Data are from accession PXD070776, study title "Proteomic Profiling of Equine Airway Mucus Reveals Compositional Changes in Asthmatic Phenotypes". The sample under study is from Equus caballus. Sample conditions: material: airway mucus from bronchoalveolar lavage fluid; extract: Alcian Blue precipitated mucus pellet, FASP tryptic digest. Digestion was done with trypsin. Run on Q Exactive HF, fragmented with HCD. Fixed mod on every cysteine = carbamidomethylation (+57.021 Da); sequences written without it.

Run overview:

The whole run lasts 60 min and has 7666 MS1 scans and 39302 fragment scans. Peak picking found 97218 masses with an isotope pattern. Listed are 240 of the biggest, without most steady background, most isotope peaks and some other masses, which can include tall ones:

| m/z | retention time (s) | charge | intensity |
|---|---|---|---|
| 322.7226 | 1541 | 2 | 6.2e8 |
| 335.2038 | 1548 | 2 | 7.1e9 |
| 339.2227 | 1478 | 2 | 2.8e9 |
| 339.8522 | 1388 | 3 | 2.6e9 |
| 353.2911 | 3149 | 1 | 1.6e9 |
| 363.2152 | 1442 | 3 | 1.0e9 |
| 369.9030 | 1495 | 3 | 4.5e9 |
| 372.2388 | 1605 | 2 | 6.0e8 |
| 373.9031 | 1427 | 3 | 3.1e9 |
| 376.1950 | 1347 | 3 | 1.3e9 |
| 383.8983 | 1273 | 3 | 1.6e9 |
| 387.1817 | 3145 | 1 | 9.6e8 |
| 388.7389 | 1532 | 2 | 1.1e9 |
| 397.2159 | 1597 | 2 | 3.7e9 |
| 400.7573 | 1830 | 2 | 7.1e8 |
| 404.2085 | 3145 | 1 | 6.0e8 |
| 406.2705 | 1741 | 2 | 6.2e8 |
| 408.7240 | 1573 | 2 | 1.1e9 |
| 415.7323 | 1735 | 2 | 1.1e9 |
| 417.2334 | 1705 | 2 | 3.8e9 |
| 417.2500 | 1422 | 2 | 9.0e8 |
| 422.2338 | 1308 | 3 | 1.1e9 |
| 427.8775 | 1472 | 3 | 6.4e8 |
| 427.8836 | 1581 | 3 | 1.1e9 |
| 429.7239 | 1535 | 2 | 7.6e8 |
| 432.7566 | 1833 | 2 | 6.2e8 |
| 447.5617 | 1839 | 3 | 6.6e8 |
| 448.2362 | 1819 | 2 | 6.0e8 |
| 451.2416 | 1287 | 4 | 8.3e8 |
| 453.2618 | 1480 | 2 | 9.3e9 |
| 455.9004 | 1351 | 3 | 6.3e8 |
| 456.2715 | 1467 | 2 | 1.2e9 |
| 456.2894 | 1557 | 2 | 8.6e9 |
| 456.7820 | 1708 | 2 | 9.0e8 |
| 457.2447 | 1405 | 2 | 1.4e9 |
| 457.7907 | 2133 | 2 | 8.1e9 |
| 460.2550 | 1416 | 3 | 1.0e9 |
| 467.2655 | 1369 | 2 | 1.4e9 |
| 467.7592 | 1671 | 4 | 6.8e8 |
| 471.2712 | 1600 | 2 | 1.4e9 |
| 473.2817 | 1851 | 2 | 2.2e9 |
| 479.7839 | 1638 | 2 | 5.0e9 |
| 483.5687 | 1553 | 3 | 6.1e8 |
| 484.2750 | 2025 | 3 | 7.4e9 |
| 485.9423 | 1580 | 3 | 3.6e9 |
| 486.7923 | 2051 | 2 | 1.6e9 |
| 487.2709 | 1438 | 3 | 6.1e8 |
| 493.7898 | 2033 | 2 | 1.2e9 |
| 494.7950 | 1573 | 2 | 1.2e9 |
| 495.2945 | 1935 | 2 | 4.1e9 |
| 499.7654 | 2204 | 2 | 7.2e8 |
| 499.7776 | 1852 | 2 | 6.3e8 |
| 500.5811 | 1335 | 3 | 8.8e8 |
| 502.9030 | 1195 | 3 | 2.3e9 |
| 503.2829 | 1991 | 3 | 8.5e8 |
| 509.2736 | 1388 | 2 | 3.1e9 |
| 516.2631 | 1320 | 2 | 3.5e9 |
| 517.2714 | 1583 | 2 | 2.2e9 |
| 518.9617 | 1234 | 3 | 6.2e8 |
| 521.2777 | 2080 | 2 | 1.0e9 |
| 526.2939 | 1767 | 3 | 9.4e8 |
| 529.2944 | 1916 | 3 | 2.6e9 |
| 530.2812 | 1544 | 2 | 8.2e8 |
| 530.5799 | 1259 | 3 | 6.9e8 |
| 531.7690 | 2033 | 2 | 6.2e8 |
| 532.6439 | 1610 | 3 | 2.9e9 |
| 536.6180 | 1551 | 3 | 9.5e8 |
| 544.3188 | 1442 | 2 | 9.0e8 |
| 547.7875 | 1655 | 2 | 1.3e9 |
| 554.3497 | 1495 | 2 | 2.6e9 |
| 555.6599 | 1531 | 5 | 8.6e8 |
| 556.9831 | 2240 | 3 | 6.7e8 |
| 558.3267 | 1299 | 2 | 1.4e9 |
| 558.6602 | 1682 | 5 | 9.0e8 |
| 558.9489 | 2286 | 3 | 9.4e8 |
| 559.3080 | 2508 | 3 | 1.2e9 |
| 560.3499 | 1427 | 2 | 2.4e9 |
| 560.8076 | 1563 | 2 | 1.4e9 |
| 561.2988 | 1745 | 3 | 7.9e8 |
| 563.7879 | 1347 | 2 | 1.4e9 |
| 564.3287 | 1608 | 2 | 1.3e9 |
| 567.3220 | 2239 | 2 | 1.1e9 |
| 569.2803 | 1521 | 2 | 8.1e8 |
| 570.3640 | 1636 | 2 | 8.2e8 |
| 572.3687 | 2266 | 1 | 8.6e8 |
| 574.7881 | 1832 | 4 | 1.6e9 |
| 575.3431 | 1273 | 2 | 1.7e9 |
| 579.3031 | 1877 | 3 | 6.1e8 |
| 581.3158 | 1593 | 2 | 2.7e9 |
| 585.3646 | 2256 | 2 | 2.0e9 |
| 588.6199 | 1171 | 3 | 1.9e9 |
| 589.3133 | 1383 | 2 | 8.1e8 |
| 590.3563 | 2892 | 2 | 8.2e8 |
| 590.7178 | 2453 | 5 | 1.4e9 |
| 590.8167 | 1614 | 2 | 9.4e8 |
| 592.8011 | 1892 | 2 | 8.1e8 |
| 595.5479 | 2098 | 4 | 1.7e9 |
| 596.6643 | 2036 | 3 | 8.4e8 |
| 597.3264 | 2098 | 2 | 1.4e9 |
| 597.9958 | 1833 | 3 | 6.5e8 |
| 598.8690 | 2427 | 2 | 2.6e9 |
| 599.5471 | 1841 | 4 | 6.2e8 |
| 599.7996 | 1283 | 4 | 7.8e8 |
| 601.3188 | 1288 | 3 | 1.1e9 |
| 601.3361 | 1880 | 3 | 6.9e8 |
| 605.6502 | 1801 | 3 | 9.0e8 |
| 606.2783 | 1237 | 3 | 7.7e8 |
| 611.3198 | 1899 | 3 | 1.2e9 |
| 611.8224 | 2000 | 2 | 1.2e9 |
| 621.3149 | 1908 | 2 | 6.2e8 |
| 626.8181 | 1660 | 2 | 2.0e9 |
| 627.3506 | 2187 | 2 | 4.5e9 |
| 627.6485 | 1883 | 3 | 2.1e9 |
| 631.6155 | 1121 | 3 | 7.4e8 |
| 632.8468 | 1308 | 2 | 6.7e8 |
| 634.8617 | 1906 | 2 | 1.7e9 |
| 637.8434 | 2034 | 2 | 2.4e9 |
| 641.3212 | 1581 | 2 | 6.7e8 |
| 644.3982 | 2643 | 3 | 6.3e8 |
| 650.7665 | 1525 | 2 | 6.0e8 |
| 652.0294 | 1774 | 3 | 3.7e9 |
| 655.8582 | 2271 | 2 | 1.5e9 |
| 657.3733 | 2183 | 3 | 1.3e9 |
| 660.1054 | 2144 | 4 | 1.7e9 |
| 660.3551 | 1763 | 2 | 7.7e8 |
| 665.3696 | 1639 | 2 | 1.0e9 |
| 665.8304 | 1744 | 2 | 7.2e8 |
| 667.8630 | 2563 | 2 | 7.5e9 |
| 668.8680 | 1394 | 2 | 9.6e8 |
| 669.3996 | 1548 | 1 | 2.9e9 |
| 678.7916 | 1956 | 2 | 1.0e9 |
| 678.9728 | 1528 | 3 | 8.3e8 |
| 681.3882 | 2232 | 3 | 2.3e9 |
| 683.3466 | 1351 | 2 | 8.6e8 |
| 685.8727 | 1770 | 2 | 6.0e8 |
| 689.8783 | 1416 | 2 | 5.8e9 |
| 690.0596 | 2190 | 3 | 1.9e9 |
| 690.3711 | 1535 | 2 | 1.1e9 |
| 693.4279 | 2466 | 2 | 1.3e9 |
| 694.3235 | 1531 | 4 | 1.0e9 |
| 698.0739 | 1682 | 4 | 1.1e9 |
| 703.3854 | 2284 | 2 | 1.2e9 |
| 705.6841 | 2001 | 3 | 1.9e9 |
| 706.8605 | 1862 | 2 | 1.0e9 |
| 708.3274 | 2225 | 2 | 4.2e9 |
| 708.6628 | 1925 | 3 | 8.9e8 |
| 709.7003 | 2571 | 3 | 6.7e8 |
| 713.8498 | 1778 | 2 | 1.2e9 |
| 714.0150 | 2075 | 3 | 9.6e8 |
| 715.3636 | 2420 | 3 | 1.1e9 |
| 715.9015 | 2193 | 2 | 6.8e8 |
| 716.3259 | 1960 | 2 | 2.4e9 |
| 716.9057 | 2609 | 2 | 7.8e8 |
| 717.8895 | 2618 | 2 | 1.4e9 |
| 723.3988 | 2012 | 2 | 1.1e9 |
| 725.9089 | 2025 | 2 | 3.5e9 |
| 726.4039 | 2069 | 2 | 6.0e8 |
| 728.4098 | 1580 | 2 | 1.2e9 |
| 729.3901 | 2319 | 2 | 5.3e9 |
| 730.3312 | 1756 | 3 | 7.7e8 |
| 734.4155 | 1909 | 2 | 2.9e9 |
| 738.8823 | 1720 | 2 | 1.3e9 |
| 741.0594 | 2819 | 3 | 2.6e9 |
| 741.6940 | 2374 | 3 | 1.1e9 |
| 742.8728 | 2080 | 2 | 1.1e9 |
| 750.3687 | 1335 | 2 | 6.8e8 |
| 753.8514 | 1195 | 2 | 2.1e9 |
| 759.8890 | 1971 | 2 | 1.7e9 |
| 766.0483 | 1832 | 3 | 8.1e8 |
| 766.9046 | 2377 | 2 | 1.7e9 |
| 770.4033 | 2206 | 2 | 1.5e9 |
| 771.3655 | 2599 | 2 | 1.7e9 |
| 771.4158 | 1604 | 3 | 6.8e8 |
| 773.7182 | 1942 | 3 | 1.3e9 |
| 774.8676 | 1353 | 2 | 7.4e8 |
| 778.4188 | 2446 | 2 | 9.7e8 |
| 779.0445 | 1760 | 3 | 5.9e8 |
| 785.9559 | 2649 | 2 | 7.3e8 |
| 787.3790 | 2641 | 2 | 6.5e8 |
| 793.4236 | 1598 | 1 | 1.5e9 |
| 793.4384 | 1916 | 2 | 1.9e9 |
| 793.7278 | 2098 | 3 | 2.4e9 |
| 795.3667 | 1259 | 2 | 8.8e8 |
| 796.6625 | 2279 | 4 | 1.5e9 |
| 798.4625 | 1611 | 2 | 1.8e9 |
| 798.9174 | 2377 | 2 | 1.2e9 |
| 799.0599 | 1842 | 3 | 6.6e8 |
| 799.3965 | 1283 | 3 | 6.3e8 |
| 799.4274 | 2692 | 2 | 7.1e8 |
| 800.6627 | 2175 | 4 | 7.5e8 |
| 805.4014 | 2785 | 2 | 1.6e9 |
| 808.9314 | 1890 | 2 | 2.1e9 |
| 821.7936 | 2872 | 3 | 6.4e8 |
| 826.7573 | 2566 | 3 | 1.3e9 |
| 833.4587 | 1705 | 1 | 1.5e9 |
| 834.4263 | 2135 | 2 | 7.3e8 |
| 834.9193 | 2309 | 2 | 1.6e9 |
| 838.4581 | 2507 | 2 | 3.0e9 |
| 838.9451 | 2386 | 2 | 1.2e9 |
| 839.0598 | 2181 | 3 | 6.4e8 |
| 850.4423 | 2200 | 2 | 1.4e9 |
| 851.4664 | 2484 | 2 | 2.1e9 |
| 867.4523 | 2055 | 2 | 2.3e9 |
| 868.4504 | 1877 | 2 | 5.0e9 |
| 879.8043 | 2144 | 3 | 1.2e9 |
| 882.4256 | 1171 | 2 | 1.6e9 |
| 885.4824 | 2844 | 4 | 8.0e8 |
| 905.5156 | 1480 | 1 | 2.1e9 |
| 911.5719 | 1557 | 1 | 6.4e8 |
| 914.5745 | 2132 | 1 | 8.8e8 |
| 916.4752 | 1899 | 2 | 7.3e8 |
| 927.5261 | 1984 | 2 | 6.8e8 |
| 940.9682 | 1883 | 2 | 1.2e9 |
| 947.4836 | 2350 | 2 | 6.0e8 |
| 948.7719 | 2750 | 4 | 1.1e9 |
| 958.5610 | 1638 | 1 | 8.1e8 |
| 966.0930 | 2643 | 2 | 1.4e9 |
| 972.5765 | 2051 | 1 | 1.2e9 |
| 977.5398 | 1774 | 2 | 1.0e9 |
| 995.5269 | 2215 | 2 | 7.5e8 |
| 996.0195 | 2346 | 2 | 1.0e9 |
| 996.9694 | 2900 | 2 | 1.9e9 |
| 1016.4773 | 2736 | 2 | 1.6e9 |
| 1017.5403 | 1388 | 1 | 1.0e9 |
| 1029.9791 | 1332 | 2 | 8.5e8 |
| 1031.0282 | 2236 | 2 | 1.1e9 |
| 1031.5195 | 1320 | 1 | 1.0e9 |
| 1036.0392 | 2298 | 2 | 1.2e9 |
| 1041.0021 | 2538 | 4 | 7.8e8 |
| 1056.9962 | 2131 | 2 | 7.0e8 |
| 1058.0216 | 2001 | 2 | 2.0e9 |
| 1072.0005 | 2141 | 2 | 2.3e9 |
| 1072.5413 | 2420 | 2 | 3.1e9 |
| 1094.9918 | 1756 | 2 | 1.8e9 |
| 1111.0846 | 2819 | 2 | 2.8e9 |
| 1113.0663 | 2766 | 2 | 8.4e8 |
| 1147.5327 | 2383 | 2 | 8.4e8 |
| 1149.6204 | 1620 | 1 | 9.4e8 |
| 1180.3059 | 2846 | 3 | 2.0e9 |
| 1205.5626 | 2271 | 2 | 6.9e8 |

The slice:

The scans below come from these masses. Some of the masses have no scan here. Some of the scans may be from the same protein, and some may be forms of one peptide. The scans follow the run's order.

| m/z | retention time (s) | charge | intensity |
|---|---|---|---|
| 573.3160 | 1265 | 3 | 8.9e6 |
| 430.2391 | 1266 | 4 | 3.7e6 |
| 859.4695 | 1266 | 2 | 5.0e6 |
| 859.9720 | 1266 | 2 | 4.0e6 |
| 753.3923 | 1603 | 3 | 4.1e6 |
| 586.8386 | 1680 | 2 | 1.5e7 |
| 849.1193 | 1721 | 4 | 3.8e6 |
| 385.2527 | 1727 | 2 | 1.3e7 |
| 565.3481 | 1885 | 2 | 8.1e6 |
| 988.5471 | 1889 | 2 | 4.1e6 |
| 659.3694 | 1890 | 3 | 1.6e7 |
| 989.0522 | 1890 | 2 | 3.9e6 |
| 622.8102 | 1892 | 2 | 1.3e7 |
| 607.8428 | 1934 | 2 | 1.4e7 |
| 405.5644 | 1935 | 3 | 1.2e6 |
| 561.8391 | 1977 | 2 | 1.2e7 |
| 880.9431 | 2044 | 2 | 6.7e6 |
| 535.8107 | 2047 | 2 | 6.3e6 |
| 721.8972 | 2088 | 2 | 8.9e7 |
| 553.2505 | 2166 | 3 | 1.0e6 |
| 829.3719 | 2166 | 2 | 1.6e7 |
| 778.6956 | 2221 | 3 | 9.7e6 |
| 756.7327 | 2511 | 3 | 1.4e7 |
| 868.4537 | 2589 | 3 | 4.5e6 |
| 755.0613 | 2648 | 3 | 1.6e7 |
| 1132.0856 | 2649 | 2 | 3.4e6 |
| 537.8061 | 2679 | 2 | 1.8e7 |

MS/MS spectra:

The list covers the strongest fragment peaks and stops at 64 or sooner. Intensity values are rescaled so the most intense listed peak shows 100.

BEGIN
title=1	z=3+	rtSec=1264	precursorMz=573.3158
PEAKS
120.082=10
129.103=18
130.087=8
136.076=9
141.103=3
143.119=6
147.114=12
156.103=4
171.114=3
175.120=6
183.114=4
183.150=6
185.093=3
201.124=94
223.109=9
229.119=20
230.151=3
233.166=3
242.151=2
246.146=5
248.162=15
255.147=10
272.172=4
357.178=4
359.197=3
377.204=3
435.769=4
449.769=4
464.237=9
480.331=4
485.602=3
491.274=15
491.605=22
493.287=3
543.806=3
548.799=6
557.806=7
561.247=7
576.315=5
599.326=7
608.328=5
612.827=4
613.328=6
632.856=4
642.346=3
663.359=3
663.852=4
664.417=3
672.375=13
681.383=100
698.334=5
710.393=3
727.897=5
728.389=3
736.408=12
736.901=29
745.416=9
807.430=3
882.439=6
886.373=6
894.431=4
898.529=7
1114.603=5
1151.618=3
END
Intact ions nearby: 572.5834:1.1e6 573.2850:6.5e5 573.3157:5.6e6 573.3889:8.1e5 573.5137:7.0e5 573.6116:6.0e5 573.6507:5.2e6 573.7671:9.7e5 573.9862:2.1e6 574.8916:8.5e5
Putative peptide: DIQPILRPSPHSETK, 0.99
Source protein: Integrin subunit alpha L (ITGAL, F6Z146)
Fragment ions: 129.103 is y1-H2O, 130.087 is y1-NH3, 147.114 is y1, 185.093 is internal PS, 201.124 is a2, 229.119 is b2, 230.151 is y2-H2O, 242.151 is internal IQ, 248.162 is y2, 357.178 is b3, 359.197 is y3-H2O, 377.204 is y3, 464.237 is y4, 480.331 is internal PILR, 576.315 is y10(2+), 632.856 is y11(2+), 664.417 is internal PILRPS, 672.375 is y12-H2O(2+), 681.383 is y12(2+), 736.408 is y13-H2O(2+), 736.901 is y13-NH3(2+), 745.416 is y13(2+), 882.439 is y8, 1151.618 is y10

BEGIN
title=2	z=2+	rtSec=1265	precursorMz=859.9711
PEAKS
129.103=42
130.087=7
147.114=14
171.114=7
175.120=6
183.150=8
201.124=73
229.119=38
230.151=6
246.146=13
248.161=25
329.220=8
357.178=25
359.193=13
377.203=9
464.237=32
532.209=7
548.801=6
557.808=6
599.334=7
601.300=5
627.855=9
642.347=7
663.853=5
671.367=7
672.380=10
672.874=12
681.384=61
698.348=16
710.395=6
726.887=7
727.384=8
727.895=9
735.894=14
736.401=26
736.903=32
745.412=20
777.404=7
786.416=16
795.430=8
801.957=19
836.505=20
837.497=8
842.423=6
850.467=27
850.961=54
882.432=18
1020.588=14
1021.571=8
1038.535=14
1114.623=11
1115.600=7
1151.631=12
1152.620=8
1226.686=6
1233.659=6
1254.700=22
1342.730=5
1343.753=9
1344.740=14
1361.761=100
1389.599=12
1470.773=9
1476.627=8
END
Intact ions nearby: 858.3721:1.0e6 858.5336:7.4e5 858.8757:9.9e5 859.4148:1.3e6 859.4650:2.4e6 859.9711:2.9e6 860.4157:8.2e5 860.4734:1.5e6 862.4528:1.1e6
Putative peptide: DIQPILRPSPHSETK with an M+1 precursor, 0.99
Source protein: Integrin subunit alpha L (ITGAL, F6Z146)
Fragment ions: 129.103 is y1-H2O, 130.087 is y1-NH3, 147.114 is y1, 201.124 is a2, 229.119 is b2, 230.151 is y2-H2O, 248.161 is y2, 357.178 is b3, 359.193 is y3-H2O, 377.203 is y3, 464.237 is y4, 601.300 is y5, 627.855 is b11(2+), 671.367 is b12(2+), 672.380 is y12-H2O(2+), 672.874 is y12-NH3(2+), 681.384 is y12(2+), 698.348 is y6, 726.887 is b13-H2O(2+), 727.384 is b13-NH3(2+), 735.894 is b13(2+), 736.401 is y13-H2O(2+), 736.903 is y13-NH3(2+), 745.412 is y13(2+), 777.404 is b14-H2O(2+), 786.416 is b14(2+), 801.957 is y14(2+), 836.505 is b7, 850.467 is prec-H2O(2+), 850.961 is prec-NH3(2+), 882.432 is y8, 1020.588 is b9, 1038.535 is y9, 1151.631 is y10, 1254.700 is b11, 1343.753 is y12-H2O, 1344.740 is y12-NH3, 1361.761 is y12, 1470.773 is b13

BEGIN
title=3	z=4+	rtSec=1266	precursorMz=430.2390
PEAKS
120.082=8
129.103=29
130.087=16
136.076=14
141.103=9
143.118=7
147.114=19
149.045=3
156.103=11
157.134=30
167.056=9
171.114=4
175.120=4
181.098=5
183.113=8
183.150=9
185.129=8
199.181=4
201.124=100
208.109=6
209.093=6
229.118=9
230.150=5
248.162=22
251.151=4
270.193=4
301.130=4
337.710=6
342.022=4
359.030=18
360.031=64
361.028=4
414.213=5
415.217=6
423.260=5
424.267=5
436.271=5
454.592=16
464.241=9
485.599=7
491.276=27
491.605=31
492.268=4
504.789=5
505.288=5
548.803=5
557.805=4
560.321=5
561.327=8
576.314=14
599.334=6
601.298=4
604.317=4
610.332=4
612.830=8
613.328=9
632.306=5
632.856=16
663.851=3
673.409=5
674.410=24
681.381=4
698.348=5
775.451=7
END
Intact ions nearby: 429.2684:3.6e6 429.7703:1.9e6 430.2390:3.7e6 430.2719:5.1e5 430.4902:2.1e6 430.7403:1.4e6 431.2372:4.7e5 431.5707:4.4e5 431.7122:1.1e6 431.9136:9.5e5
The same neutral mass as scan 1, at another charge and at about the same time. The peaks in common include that scan's b2, y1, y2, y4, y10(2+), y11(2+) and y12(2+).
Putative peptide: DIQPILRPSPHSETK, 0.99
Source protein: Integrin subunit alpha L (ITGAL, F6Z146)
Fragment ions: 129.103 is y1-H2O, 130.087 is y1-NH3, 147.114 is y1, 201.124 is a2, 229.118 is b2, 230.150 is y2-H2O, 248.162 is y2, 454.592 is y12(3+), 464.241 is y4, 576.314 is y10(2+), 601.298 is y5, 632.856 is y11(2+), 681.381 is y12(2+), 698.348 is y6

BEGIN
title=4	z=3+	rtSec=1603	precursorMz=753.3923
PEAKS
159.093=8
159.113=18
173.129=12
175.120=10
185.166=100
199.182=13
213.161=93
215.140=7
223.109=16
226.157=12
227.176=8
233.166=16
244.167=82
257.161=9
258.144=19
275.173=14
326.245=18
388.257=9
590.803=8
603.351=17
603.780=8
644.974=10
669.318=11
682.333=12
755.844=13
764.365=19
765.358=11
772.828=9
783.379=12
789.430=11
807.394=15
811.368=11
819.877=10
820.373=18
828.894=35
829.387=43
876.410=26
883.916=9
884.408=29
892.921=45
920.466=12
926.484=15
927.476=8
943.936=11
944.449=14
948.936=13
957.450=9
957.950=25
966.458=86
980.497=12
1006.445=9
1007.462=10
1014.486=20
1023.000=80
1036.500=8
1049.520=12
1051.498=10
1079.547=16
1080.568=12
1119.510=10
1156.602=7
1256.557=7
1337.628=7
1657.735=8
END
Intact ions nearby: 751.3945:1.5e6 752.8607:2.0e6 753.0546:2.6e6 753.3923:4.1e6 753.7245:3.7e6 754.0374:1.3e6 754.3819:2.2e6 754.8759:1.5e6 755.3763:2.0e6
Putative peptide: VLLFQESENRDHWSQIQK with an M+1 precursor, 0.99
Source protein: Integrin subunit alpha L (ITGAL, F6Z146)
Fragment ions: 159.093 is immonium W, 185.166 is a2, 199.182 is internal LL-CO, 213.161 is b2, 227.176 is internal LL, 257.161 is y2-H2O, 258.144 is y2-NH3, 275.173 is y2, 326.245 is b3, 388.257 is y3, 590.803 is y9-NH3(2+), 603.351 is y5, 682.333 is y16(3+), 764.365 is y12(2+), 789.430 is y6, 820.373 is y13-NH3(2+), 828.894 is y13(2+), 883.916 is y14-H2O(2+), 884.408 is y14-NH3(2+), 892.921 is y14(2+), 926.484 is y7, 957.450 is y15-H2O(2+), 957.950 is y15-NH3(2+), 966.458 is y15(2+), 1014.486 is y16-NH3(2+), 1023.000 is y16(2+), 1079.547 is y17(2+)

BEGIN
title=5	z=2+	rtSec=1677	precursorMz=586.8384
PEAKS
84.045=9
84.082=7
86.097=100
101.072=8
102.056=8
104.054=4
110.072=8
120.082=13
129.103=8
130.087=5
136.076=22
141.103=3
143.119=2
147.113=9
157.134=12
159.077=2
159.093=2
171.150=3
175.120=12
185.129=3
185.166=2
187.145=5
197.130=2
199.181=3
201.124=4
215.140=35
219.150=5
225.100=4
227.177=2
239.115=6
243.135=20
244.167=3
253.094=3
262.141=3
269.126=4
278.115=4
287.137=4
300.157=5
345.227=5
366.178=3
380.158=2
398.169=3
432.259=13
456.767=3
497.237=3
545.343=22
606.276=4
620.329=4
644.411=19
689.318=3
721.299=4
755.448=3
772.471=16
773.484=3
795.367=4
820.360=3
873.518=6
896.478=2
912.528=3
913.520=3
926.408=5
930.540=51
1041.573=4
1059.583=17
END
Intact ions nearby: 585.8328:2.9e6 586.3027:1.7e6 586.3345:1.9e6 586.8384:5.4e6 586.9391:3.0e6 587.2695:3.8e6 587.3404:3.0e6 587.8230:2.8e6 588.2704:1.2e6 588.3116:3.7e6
Putative peptide: IEGTQVLSGIR, 0.99
Source protein: Integrin subunit alpha L (ITGAL, F6Z146)
Fragment ions: 84.045 is immonium E-H2O, 86.097 is immonium L/I, 101.072 is immonium Q, 102.056 is immonium E, 159.077 is internal GT, 175.120 is y1, 201.124 is internal LS, 215.140 is a2, 243.135 is b2, 269.126 is internal GTQ-H2O, 287.137 is internal GTQ, 300.157 is b3, 345.227 is y3, 432.259 is y4, 456.767 is y9-H2O(2+), 545.343 is y5, 644.411 is y6, 755.448 is y7-NH3, 772.471 is y7, 873.518 is y8, 912.528 is y9-H2O, 913.520 is y9-NH3, 930.540 is y9, 1041.573 is y10-H2O, 1059.583 is y10

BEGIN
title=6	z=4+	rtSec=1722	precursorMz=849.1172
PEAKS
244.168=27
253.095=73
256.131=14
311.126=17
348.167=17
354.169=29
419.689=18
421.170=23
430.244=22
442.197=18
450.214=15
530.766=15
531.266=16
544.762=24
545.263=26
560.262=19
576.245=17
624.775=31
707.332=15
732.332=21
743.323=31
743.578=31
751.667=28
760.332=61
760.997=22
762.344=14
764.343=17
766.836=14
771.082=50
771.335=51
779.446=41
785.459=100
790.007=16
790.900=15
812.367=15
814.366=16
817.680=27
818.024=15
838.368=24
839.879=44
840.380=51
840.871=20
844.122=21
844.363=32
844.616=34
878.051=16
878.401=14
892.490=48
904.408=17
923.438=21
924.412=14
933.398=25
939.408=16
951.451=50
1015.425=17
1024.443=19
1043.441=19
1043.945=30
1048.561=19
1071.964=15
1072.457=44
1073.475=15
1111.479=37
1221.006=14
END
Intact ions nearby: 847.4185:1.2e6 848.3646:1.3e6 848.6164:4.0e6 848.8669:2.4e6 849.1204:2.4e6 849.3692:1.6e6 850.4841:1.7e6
Putative peptide: none found

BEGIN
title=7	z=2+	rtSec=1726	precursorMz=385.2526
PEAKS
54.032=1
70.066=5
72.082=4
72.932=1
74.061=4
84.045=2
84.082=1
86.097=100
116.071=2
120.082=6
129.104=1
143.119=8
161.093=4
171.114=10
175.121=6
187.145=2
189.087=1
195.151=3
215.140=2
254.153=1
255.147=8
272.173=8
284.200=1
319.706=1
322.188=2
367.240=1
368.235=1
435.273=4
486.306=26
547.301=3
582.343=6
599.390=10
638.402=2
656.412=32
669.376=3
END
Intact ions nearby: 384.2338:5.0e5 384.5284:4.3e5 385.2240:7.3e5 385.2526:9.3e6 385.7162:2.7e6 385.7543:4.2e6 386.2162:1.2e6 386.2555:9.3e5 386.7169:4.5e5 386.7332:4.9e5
Putative peptide: LGLTLPR, 0.70
Source protein: Integrin subunit alpha L (ITGAL, F6Z146), if the peptide is right
Fragment ions: 70.066 is immonium P, 74.061 is immonium T, 86.097 is immonium L/I, 143.119 is a2, 171.114 is b2, 175.121 is y1, 187.145 is internal LT-CO, 215.140 is internal LT, 255.147 is y2-NH3, 272.173 is y2, 284.200 is b3, 319.706 is y6-H2O(2+), 367.240 is b4-H2O, 368.235 is y3-NH3, 486.306 is y4, 599.390 is y5, 638.402 is y6-H2O, 656.412 is y6

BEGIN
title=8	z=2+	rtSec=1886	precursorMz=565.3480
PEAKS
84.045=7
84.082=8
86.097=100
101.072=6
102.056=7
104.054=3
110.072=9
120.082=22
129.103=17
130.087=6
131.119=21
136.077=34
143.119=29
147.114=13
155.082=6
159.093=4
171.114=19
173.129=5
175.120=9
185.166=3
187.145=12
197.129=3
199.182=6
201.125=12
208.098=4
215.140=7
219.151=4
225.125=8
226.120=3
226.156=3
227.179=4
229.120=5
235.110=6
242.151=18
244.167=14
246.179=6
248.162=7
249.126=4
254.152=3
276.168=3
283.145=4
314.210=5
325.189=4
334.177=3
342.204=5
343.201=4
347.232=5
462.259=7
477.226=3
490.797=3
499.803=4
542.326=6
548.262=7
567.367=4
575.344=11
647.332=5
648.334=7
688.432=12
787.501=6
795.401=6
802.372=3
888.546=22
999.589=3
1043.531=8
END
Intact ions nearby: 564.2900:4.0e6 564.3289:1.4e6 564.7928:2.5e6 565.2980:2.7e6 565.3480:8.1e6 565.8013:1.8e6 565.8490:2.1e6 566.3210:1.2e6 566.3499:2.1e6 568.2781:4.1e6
Putative peptide: LQTVILDVTK, 0.99
Source protein: Retinol dehydrogenase 16 (LOC100049926, F6TI41)
Fragment ions: 84.045 is immonium Q-NH3, 84.082 is immonium K-NH3, 86.097 is immonium L/I, 101.072 is immonium Q, 129.103 is y1-H2O, 130.087 is y1-NH3, 147.114 is y1, 225.125 is b2-NH3, 242.151 is b2, 248.162 is y2, 314.210 is internal TVI, 325.189 is b3-H2O, 342.204 is internal ILD, 343.201 is b3, 347.232 is y3, 462.259 is y4, 499.803 is y9-H2O(2+), 575.344 is y5, 688.432 is y6, 787.501 is y7, 888.546 is y8, 999.589 is y9-NH3

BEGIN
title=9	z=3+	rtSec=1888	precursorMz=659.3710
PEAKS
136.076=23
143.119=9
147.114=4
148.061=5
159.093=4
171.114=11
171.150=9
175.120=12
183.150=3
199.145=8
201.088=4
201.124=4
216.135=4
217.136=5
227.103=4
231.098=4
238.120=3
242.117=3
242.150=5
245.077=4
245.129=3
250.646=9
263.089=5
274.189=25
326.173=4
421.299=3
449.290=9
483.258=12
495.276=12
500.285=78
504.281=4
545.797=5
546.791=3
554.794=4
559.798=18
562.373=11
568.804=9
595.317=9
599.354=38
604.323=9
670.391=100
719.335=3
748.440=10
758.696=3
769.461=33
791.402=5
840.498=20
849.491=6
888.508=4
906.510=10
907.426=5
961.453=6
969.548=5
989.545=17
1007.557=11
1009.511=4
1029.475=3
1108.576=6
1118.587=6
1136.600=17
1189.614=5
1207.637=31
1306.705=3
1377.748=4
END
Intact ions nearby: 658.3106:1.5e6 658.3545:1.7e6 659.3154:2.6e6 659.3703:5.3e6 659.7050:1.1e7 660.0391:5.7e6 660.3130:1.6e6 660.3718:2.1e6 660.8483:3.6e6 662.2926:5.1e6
Putative peptide: VVLHIGETGTEAVAVPEVR, 0.99
Source protein: Thyroxine-binding globulin (SERPINA7, F6ZRF6)
Fragment ions: 143.119 is internal IG-CO, 171.114 is internal IG, 171.150 is a2, 175.120 is y1, 199.145 is b2, 201.088 is internal EA, 227.103 is internal PE, 231.098 is internal ET, 242.150 is internal AVA, 250.646 is y4(2+), 274.189 is y2, 326.173 is internal VPE, 449.290 is b4, 483.258 is y4-NH3, 495.276 is b10-H2O(2+), 500.285 is y4, 504.281 is b10(2+), 559.798 is b11-H2O(2+), 562.373 is b5, 568.804 is b11(2+), 595.317 is b12-H2O(2+), 599.354 is y5, 604.323 is b12(2+), 670.391 is y6, 748.440 is b7, 769.461 is y7, 840.498 is y8, 849.491 is b8, 906.510 is b9, 969.548 is y9, 989.545 is b10-H2O, 1007.557 is b10, 1118.587 is b11-H2O, 1136.600 is b11, 1207.637 is b12, 1306.705 is b13, 1377.748 is b14

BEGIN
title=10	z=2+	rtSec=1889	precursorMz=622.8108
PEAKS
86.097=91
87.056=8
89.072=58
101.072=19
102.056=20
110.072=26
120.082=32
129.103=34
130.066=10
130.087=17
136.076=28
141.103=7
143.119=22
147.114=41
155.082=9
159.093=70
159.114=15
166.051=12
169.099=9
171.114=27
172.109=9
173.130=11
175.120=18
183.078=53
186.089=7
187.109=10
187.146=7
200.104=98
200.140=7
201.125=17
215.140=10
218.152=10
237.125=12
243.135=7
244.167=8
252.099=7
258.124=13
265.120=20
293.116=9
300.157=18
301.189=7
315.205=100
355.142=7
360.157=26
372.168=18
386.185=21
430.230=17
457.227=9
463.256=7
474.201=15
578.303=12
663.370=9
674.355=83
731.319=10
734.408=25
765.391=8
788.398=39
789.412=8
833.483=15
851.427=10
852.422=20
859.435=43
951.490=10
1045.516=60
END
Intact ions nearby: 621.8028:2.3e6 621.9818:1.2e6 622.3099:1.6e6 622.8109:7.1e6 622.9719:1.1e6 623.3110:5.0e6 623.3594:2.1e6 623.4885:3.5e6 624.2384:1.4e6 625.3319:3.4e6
Putative peptide: AQWANPFDPAK, 0.99
Source protein: Thyroxine-binding globulin (SERPINA7, F6ZRF6)
Fragment ions: 87.056 is immonium N, 101.072 is immonium Q, 120.082 is immonium F, 129.103 is y1-H2O, 130.087 is y1-NH3, 141.103 is internal PA-CO, 147.114 is y1, 159.093 is immonium W, 169.099 is internal PA, 172.109 is a2, 183.078 is b2-NH3, 186.089 is internal AN, 200.104 is b2, 200.140 is y2-H2O, 201.125 is y2-NH3, 218.152 is y2, 258.124 is internal WA, 315.205 is y3, 360.157 is internal PFD, 372.168 is internal WAN, 386.185 is b3, 430.230 is y4, 457.227 is b4, 474.201 is internal NPFD, 674.355 is y6, 788.398 is y7, 859.435 is y8, 1045.516 is y9

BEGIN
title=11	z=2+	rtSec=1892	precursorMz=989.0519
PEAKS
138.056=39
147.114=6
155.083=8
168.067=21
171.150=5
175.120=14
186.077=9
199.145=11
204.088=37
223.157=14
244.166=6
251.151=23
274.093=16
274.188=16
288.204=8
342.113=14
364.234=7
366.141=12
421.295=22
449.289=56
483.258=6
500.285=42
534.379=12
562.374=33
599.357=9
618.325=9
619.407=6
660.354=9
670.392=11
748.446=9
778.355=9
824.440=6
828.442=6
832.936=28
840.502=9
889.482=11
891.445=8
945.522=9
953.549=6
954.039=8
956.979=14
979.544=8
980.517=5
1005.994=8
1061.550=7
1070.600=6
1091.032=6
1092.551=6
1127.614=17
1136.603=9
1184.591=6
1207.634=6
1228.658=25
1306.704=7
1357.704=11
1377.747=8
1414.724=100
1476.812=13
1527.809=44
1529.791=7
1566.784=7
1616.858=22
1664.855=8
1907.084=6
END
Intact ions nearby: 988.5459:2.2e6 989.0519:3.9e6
Putative peptide: VVLHIGETGTEAVAVPEVR with an M+1 precursor, 0.99
Source protein: Thyroxine-binding globulin (SERPINA7, F6ZRF6)
Fragment ions: 171.150 is a2, 175.120 is y1, 199.145 is b2, 223.157 is internal LH-CO, 251.151 is internal LH, 274.188 is y2, 364.234 is internal LHI, 421.295 is a4, 449.289 is b4, 483.258 is y4-NH3, 500.285 is y4, 534.379 is a5, 562.374 is b5, 599.357 is y5, 670.392 is y6, 748.446 is b7, 832.936 is y16(2+), 840.502 is y8, 889.482 is y17(2+), 979.544 is prec-H2O(2+), 1070.600 is y10, 1127.614 is y11, 1136.603 is b11, 1207.634 is b12, 1228.658 is y12, 1306.704 is b13, 1357.704 is y13, 1377.747 is b14, 1414.724 is y14, 1476.812 is b15, 1527.809 is y15, 1664.855 is y16

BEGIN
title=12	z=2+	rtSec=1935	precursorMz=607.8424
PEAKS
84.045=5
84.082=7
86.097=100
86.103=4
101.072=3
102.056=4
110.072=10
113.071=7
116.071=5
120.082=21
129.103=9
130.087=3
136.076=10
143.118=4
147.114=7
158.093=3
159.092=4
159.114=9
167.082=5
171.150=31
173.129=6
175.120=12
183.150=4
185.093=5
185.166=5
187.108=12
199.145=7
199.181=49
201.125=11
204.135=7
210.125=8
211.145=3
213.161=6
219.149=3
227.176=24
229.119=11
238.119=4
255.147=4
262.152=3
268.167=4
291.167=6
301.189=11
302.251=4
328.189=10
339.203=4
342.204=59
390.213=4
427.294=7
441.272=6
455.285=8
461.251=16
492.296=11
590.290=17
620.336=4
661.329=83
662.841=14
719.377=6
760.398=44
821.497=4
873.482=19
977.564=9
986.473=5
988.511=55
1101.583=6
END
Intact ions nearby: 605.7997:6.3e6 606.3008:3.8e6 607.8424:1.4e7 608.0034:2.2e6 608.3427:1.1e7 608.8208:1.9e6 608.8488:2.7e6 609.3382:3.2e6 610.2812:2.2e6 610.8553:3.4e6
Putative peptide: LLDLVAEAQSR, 0.99
Source protein: G-protein-signaling modulator 3 (GPSM3, F6T1Q7)
Fragment ions: 84.045 is immonium E-H2O, 86.097 is immonium L/I, 101.072 is immonium Q, 102.056 is immonium E, 158.093 is y1-NH3, 175.120 is y1, 185.166 is internal LV-CO, 199.181 is a2, 201.125 is internal LD-CO, 213.161 is internal LV, 227.176 is b2, 229.119 is internal LD, 262.152 is y2, 328.189 is internal DLV, 342.204 is b3, 390.213 is y3, 427.294 is a4, 441.272 is internal LDLV, 455.285 is b4, 461.251 is y4, 590.290 is y5, 661.329 is y6, 760.398 is y7, 873.482 is y8, 988.511 is y9

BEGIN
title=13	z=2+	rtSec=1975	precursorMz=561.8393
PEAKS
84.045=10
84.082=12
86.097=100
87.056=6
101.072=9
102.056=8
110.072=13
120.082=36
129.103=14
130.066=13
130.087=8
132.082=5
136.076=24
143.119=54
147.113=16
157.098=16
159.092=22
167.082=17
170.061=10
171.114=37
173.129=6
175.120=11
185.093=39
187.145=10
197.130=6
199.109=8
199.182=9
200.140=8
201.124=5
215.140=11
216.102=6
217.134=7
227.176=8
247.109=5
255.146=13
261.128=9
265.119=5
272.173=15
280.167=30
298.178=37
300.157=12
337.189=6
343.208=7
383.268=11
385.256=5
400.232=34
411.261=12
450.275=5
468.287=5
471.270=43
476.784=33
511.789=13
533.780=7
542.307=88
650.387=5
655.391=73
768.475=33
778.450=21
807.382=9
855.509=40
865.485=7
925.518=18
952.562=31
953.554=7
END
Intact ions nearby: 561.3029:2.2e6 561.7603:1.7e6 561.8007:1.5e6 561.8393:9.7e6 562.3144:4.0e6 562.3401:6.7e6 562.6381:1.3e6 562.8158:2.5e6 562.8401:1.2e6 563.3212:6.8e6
Putative peptide: GLPSLLAAGAPR, 0.99
Source protein: Integrin subunit alpha L (ITGAL, F6Z146)
Fragment ions: 86.097 is immonium L/I, 143.119 is a2, 157.098 is internal PS-CO, 167.082 is internal PS-H2O, 171.114 is b2, 173.129 is internal SL-CO, 175.120 is y1, 185.093 is internal PS, 199.182 is internal LL-CO, 201.124 is internal SL, 227.176 is internal LL, 255.146 is y2-NH3, 272.173 is y2, 280.167 is internal LPS-H2O, 298.178 is internal LPS, 337.189 is b4-H2O, 343.208 is y3, 400.232 is y4, 411.261 is internal LPSL, 450.275 is b5-H2O, 468.287 is b5, 471.270 is y5, 476.784 is y10(2+), 542.307 is y6, 655.391 is y7, 768.475 is y8, 855.509 is y9, 952.562 is y10

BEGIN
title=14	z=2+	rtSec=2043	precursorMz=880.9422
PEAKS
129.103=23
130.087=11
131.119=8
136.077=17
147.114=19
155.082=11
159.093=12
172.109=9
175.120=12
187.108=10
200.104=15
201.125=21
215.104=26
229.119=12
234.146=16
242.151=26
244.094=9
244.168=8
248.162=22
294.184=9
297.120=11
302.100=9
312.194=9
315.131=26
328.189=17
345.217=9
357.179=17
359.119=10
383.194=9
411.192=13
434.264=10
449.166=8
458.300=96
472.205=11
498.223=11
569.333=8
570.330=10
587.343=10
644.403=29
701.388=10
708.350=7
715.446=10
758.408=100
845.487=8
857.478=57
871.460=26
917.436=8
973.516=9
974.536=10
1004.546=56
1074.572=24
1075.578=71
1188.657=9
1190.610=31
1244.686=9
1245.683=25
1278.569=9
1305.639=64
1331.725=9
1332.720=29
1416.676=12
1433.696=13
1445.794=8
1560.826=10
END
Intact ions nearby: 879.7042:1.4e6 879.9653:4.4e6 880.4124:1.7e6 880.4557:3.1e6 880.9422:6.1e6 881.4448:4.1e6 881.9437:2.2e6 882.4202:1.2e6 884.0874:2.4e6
Putative peptide: VDLQDDAFVGNEPLTK, 0.99
Source protein: Integrin subunit alpha L (ITGAL, F6Z146)
Fragment ions: 129.103 is y1-H2O, 130.087 is y1-NH3, 147.114 is y1, 187.108 is a2, 201.125 is internal DL-CO, 215.104 is b2, 229.119 is internal DL, 242.151 is internal LQ, 244.094 is internal QD, 248.162 is y2, 294.184 is internal PLT-H2O, 302.100 is internal DDA, 312.194 is internal PLT, 328.189 is b3, 357.179 is internal DLQ, 359.119 is internal QDD, 449.166 is internal DDAF, 458.300 is y4, 472.205 is internal DLQD, 569.333 is y5-H2O, 587.343 is y5, 701.388 is y6, 708.350 is y13-H2O(2+), 758.408 is y7, 857.478 is y8, 1004.546 is y9, 1075.578 is y10, 1190.610 is y11, 1305.639 is y12, 1416.676 is y13-NH3, 1433.696 is y13
Further peaks fit a co-eluting peptide: QADLSGITEEAPLTVSK, charge 2, m/z 879.96; its peaks: 200.104 is b2, 234.146 is y2, 315.131 is b3, 434.264 is y4, 644.403 is y6, 1074.572 is y10, 1244.686 is y12

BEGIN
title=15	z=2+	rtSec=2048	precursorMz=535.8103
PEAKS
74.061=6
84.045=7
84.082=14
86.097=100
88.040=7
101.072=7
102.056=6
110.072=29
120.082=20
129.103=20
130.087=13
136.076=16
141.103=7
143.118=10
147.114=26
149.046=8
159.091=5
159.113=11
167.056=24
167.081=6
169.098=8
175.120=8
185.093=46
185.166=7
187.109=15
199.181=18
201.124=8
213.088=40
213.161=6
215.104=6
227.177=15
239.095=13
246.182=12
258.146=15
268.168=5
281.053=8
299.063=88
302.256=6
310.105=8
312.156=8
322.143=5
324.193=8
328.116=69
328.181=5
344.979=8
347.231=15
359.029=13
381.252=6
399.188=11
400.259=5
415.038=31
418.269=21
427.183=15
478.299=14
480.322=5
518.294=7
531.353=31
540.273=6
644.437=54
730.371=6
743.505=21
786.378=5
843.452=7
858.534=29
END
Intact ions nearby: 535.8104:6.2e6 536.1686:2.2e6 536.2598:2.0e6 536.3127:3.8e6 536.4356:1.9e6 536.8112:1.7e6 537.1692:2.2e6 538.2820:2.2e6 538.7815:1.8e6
Putative peptide: DPDVLLATVK, 0.99
Source protein: Integrin subunit alpha L (ITGAL, F6Z146)
Fragment ions: 74.061 is immonium T, 84.082 is immonium K-NH3, 86.097 is immonium L/I, 88.040 is a1, 129.103 is y1-H2O, 130.087 is y1-NH3, 147.114 is y1, 185.093 is a2, 185.166 is internal VL-CO, 187.109 is internal DV-CO, 199.181 is internal LL-CO, 201.124 is internal TV, 213.088 is b2, 213.161 is internal VL, 215.104 is internal DV, 227.177 is internal LL, 246.182 is y2, 310.105 is b3-H2O, 312.156 is internal PDV, 328.116 is b3, 347.231 is y3, 399.188 is a4, 400.259 is y4-H2O, 418.269 is y4, 427.183 is b4, 478.299 is y9(2+), 531.353 is y5, 540.273 is b5, 644.437 is y6, 743.505 is y7, 858.534 is y8

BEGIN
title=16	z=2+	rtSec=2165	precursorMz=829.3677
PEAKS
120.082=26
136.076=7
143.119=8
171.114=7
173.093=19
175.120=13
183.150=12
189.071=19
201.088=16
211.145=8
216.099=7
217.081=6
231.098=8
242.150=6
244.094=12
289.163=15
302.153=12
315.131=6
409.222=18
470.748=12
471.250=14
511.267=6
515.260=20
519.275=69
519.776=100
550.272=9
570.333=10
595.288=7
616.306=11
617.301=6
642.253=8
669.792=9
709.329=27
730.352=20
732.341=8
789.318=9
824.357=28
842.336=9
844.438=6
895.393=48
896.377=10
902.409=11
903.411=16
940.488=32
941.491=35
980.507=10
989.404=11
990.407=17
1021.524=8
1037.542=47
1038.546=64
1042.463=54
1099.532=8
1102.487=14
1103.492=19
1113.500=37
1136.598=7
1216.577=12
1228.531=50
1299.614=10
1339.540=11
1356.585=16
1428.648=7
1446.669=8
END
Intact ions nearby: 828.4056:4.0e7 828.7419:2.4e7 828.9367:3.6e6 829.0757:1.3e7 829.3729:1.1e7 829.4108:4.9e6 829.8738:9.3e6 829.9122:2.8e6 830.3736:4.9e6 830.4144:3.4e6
Putative peptide: MGIQDAFADNADFSR, 0.90
Source protein: Thyroxine-binding globulin (SERPINA7, F6ZRF6)
Fragment ions: 120.082 is immonium F, 175.120 is y1, 189.071 is b2, 302.153 is b3, 315.131 is internal QDA, 409.222 is y3, 595.288 is y5, 669.792 is y12-H2O(2+), 709.329 is y6, 824.357 is y7, 895.393 is y8, 1042.463 is y9, 1113.500 is y10, 1228.531 is y11, 1356.585 is y12

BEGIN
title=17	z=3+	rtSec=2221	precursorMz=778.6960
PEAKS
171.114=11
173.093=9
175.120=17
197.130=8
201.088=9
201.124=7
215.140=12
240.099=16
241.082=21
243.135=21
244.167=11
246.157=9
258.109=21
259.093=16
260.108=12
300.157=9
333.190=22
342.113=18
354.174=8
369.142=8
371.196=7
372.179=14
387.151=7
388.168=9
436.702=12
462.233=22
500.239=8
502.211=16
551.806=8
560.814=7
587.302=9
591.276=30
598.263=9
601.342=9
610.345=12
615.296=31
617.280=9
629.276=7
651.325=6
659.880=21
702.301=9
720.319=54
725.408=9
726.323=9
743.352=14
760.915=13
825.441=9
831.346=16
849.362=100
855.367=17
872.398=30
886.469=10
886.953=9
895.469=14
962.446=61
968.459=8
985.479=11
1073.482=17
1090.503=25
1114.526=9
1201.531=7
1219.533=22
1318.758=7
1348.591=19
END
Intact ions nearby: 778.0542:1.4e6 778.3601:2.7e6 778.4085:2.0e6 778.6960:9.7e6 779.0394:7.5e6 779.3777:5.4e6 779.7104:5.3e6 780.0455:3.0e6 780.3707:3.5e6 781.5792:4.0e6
Putative peptide: none found

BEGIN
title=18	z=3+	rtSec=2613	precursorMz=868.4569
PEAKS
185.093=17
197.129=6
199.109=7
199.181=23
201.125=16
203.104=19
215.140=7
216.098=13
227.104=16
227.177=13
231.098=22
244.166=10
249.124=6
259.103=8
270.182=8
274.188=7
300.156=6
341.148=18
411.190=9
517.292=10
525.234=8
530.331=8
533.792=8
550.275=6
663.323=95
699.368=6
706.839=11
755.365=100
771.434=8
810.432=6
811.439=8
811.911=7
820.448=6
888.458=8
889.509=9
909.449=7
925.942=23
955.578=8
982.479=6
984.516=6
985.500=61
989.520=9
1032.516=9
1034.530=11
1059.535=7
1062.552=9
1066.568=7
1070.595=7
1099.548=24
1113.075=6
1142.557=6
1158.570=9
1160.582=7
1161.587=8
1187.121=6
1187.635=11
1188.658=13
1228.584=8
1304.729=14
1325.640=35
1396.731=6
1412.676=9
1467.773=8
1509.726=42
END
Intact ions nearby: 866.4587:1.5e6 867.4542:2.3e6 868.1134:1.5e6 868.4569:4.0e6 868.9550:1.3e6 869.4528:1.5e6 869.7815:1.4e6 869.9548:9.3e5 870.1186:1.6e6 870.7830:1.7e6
Putative peptide: TEFTFSDYVQWKDPDVLLATVK with an M+1 precursor, 0.50
Source protein: Integrin subunit alpha L (ITGAL, F6Z146), if the peptide is right
Fragment ions: 201.125 is y4-NH3(2+), 203.104 is a2, 231.098 is b2, 955.578 is y9, 1062.552 is y18(2+), 1070.595 is y10, 1113.075 is y19(2+), 1228.584 is b21(2+)

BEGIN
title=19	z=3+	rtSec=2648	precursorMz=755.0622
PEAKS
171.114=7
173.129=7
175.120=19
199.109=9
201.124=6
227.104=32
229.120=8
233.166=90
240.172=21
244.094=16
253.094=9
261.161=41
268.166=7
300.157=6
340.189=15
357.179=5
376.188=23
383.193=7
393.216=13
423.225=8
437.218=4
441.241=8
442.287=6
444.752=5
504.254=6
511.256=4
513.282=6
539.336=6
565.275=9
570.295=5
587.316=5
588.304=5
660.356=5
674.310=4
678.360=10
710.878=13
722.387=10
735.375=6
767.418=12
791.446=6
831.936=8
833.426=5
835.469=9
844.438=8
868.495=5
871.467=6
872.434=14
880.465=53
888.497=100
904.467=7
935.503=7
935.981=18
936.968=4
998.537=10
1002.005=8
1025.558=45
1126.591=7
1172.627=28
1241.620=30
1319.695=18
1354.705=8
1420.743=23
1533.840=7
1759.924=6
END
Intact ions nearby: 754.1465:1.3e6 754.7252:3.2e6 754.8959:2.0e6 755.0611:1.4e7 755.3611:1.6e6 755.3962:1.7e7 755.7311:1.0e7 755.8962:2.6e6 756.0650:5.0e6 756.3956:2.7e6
Putative peptide: FLDQPEITFFHPIIQFDR, 0.99
Source protein: Thyroxine-binding globulin (SERPINA7, F6ZRF6)
Fragment ions: 175.120 is y1, 199.109 is internal PE-CO, 201.124 is internal LD-CO, 227.104 is internal PE, 229.120 is internal LD, 233.166 is a2, 244.094 is internal DQ, 261.161 is b2, 340.189 is internal PEI, 357.179 is internal LDQ, 376.188 is b3, 437.218 is y3, 444.752 is y7(2+), 513.282 is y8(2+), 565.275 is y4, 588.304 is internal PEITF, 660.356 is y10(2+), 678.360 is y5, 710.878 is y11(2+), 735.375 is internal PEITFF, 767.418 is y12(2+), 791.446 is y6, 831.936 is y13(2+), 871.467 is y7-NH3, 880.465 is y14(2+), 888.497 is y7, 935.981 is y15-NH3(2+), 1002.005 is y16(2+), 1025.558 is y8, 1172.627 is y9, 1319.695 is y10, 1420.743 is y11, 1533.840 is y12, 1759.924 is y14

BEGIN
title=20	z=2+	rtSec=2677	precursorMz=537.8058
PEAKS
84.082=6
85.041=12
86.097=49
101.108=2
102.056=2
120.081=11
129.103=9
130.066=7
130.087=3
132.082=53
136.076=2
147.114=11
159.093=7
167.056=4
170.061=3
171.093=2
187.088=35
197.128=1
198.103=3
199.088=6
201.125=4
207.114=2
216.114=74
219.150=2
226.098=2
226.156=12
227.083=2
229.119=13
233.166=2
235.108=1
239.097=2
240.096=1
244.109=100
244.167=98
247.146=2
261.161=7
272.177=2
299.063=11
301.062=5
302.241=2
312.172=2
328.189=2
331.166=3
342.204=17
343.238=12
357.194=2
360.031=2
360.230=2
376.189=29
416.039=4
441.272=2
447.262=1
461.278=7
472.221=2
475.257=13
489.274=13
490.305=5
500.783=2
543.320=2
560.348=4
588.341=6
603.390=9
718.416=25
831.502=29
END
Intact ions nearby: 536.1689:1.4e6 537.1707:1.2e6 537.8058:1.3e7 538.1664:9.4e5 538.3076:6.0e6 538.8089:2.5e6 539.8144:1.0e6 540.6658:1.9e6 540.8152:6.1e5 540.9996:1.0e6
Putative peptide: GWIDLFVPK, 0.99
Source protein: Thyroxine-binding globulin (SERPINA7, F6ZRF6)
Fragment ions: 84.082 is immonium K-NH3, 86.097 is immonium L/I, 101.108 is immonium K, 120.081 is immonium F, 129.103 is y1-H2O, 130.087 is y1-NH3, 147.114 is y1, 159.093 is immonium W, 197.128 is internal VP, 201.125 is internal ID-CO, 216.114 is a2, 219.150 is internal FV-CO, 226.098 is b2-H2O, 226.156 is y2-H2O, 229.119 is internal ID, 233.166 is internal LF-CO, 244.109 is b2, 244.167 is y2, 247.146 is internal FV, 261.161 is internal LF, 342.204 is internal IDL, 343.238 is y3, 357.194 is b3, 360.230 is internal LFV, 376.189 is internal DLF, 472.221 is b4, 475.257 is internal DLFV, 489.274 is internal IDLF, 490.305 is y4, 500.783 is y8-NH3(2+), 603.390 is y5, 718.416 is y6, 831.502 is y7

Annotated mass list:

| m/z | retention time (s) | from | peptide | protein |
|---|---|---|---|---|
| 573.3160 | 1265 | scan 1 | DIQPILRPSPHSETK | ITGAL |
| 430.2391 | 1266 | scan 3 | DIQPILRPSPHSETK | ITGAL |
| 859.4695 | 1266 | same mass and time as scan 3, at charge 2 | DIQPILRPSPHSETK | ITGAL |
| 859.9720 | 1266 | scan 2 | DIQPILRPSPHSETK with an M+1 precursor | ITGAL |
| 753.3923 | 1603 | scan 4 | VLLFQESENRDHWSQIQK with an M+1 precursor | ITGAL |
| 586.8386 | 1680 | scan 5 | IEGTQVLSGIR | ITGAL |
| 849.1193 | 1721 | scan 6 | not assigned | - |
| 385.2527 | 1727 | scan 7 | LGLTLPR (uncertain) | ITGAL, if the peptide is right |
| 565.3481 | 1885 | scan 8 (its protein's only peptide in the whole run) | LQTVILDVTK | Retinol dehydrogenase 16 (F6TI41) (rests on one peptide) |
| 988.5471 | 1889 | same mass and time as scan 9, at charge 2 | VVLHIGETGTEAVAVPEVR | SERPINA7 |
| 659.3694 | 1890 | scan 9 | VVLHIGETGTEAVAVPEVR | SERPINA7 |
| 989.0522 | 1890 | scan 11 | VVLHIGETGTEAVAVPEVR with an M+1 precursor | SERPINA7 |
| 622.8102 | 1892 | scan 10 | AQWANPFDPAK | SERPINA7 |
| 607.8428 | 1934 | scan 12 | LLDLVAEAQSR | GPSM3 |
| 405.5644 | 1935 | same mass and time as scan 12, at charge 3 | LLDLVAEAQSR | GPSM3 |
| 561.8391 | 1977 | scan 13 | GLPSLLAAGAPR | ITGAL |
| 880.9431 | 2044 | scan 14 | VDLQDDAFVGNEPLTK | ITGAL |
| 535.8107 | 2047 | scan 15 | DPDVLLATVK | ITGAL |
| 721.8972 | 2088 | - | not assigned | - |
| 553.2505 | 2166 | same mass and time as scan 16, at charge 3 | MGIQDAFADNADFSR | SERPINA7 |
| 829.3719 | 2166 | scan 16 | MGIQDAFADNADFSR | SERPINA7 |
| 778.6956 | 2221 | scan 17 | not assigned | - |
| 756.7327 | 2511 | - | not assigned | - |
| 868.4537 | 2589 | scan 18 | TEFTFSDYVQWKDPDVLLATVK with an M+1 precursor (uncertain) | ITGAL, if the peptide is right |
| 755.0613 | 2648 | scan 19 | FLDQPEITFFHPIIQFDR | SERPINA7 |
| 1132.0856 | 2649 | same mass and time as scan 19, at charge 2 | FLDQPEITFFHPIIQFDR | SERPINA7 |
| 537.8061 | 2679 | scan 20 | GWIDLFVPK | SERPINA7 |

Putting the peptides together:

- Scans 1, 2, 3, 4, 5, 13, 14 and 15: 6 peptides of Integrin subunit alpha L (ITGAL, F6Z146). These scans cover residues 214-223, 380-395, 413-424, 431-448, 567-577 and 770-784 of its 1194 residues. Scans 7 and 18 may belong here too.
- Scans 9, 10, 11, 16, 19 and 20: 5 peptides of Thyroxine-binding globulin (SERPINA7, F6ZRF6). These scans cover residues 230-240, 321-329, 345-359 and 375-411 of its 437 residues.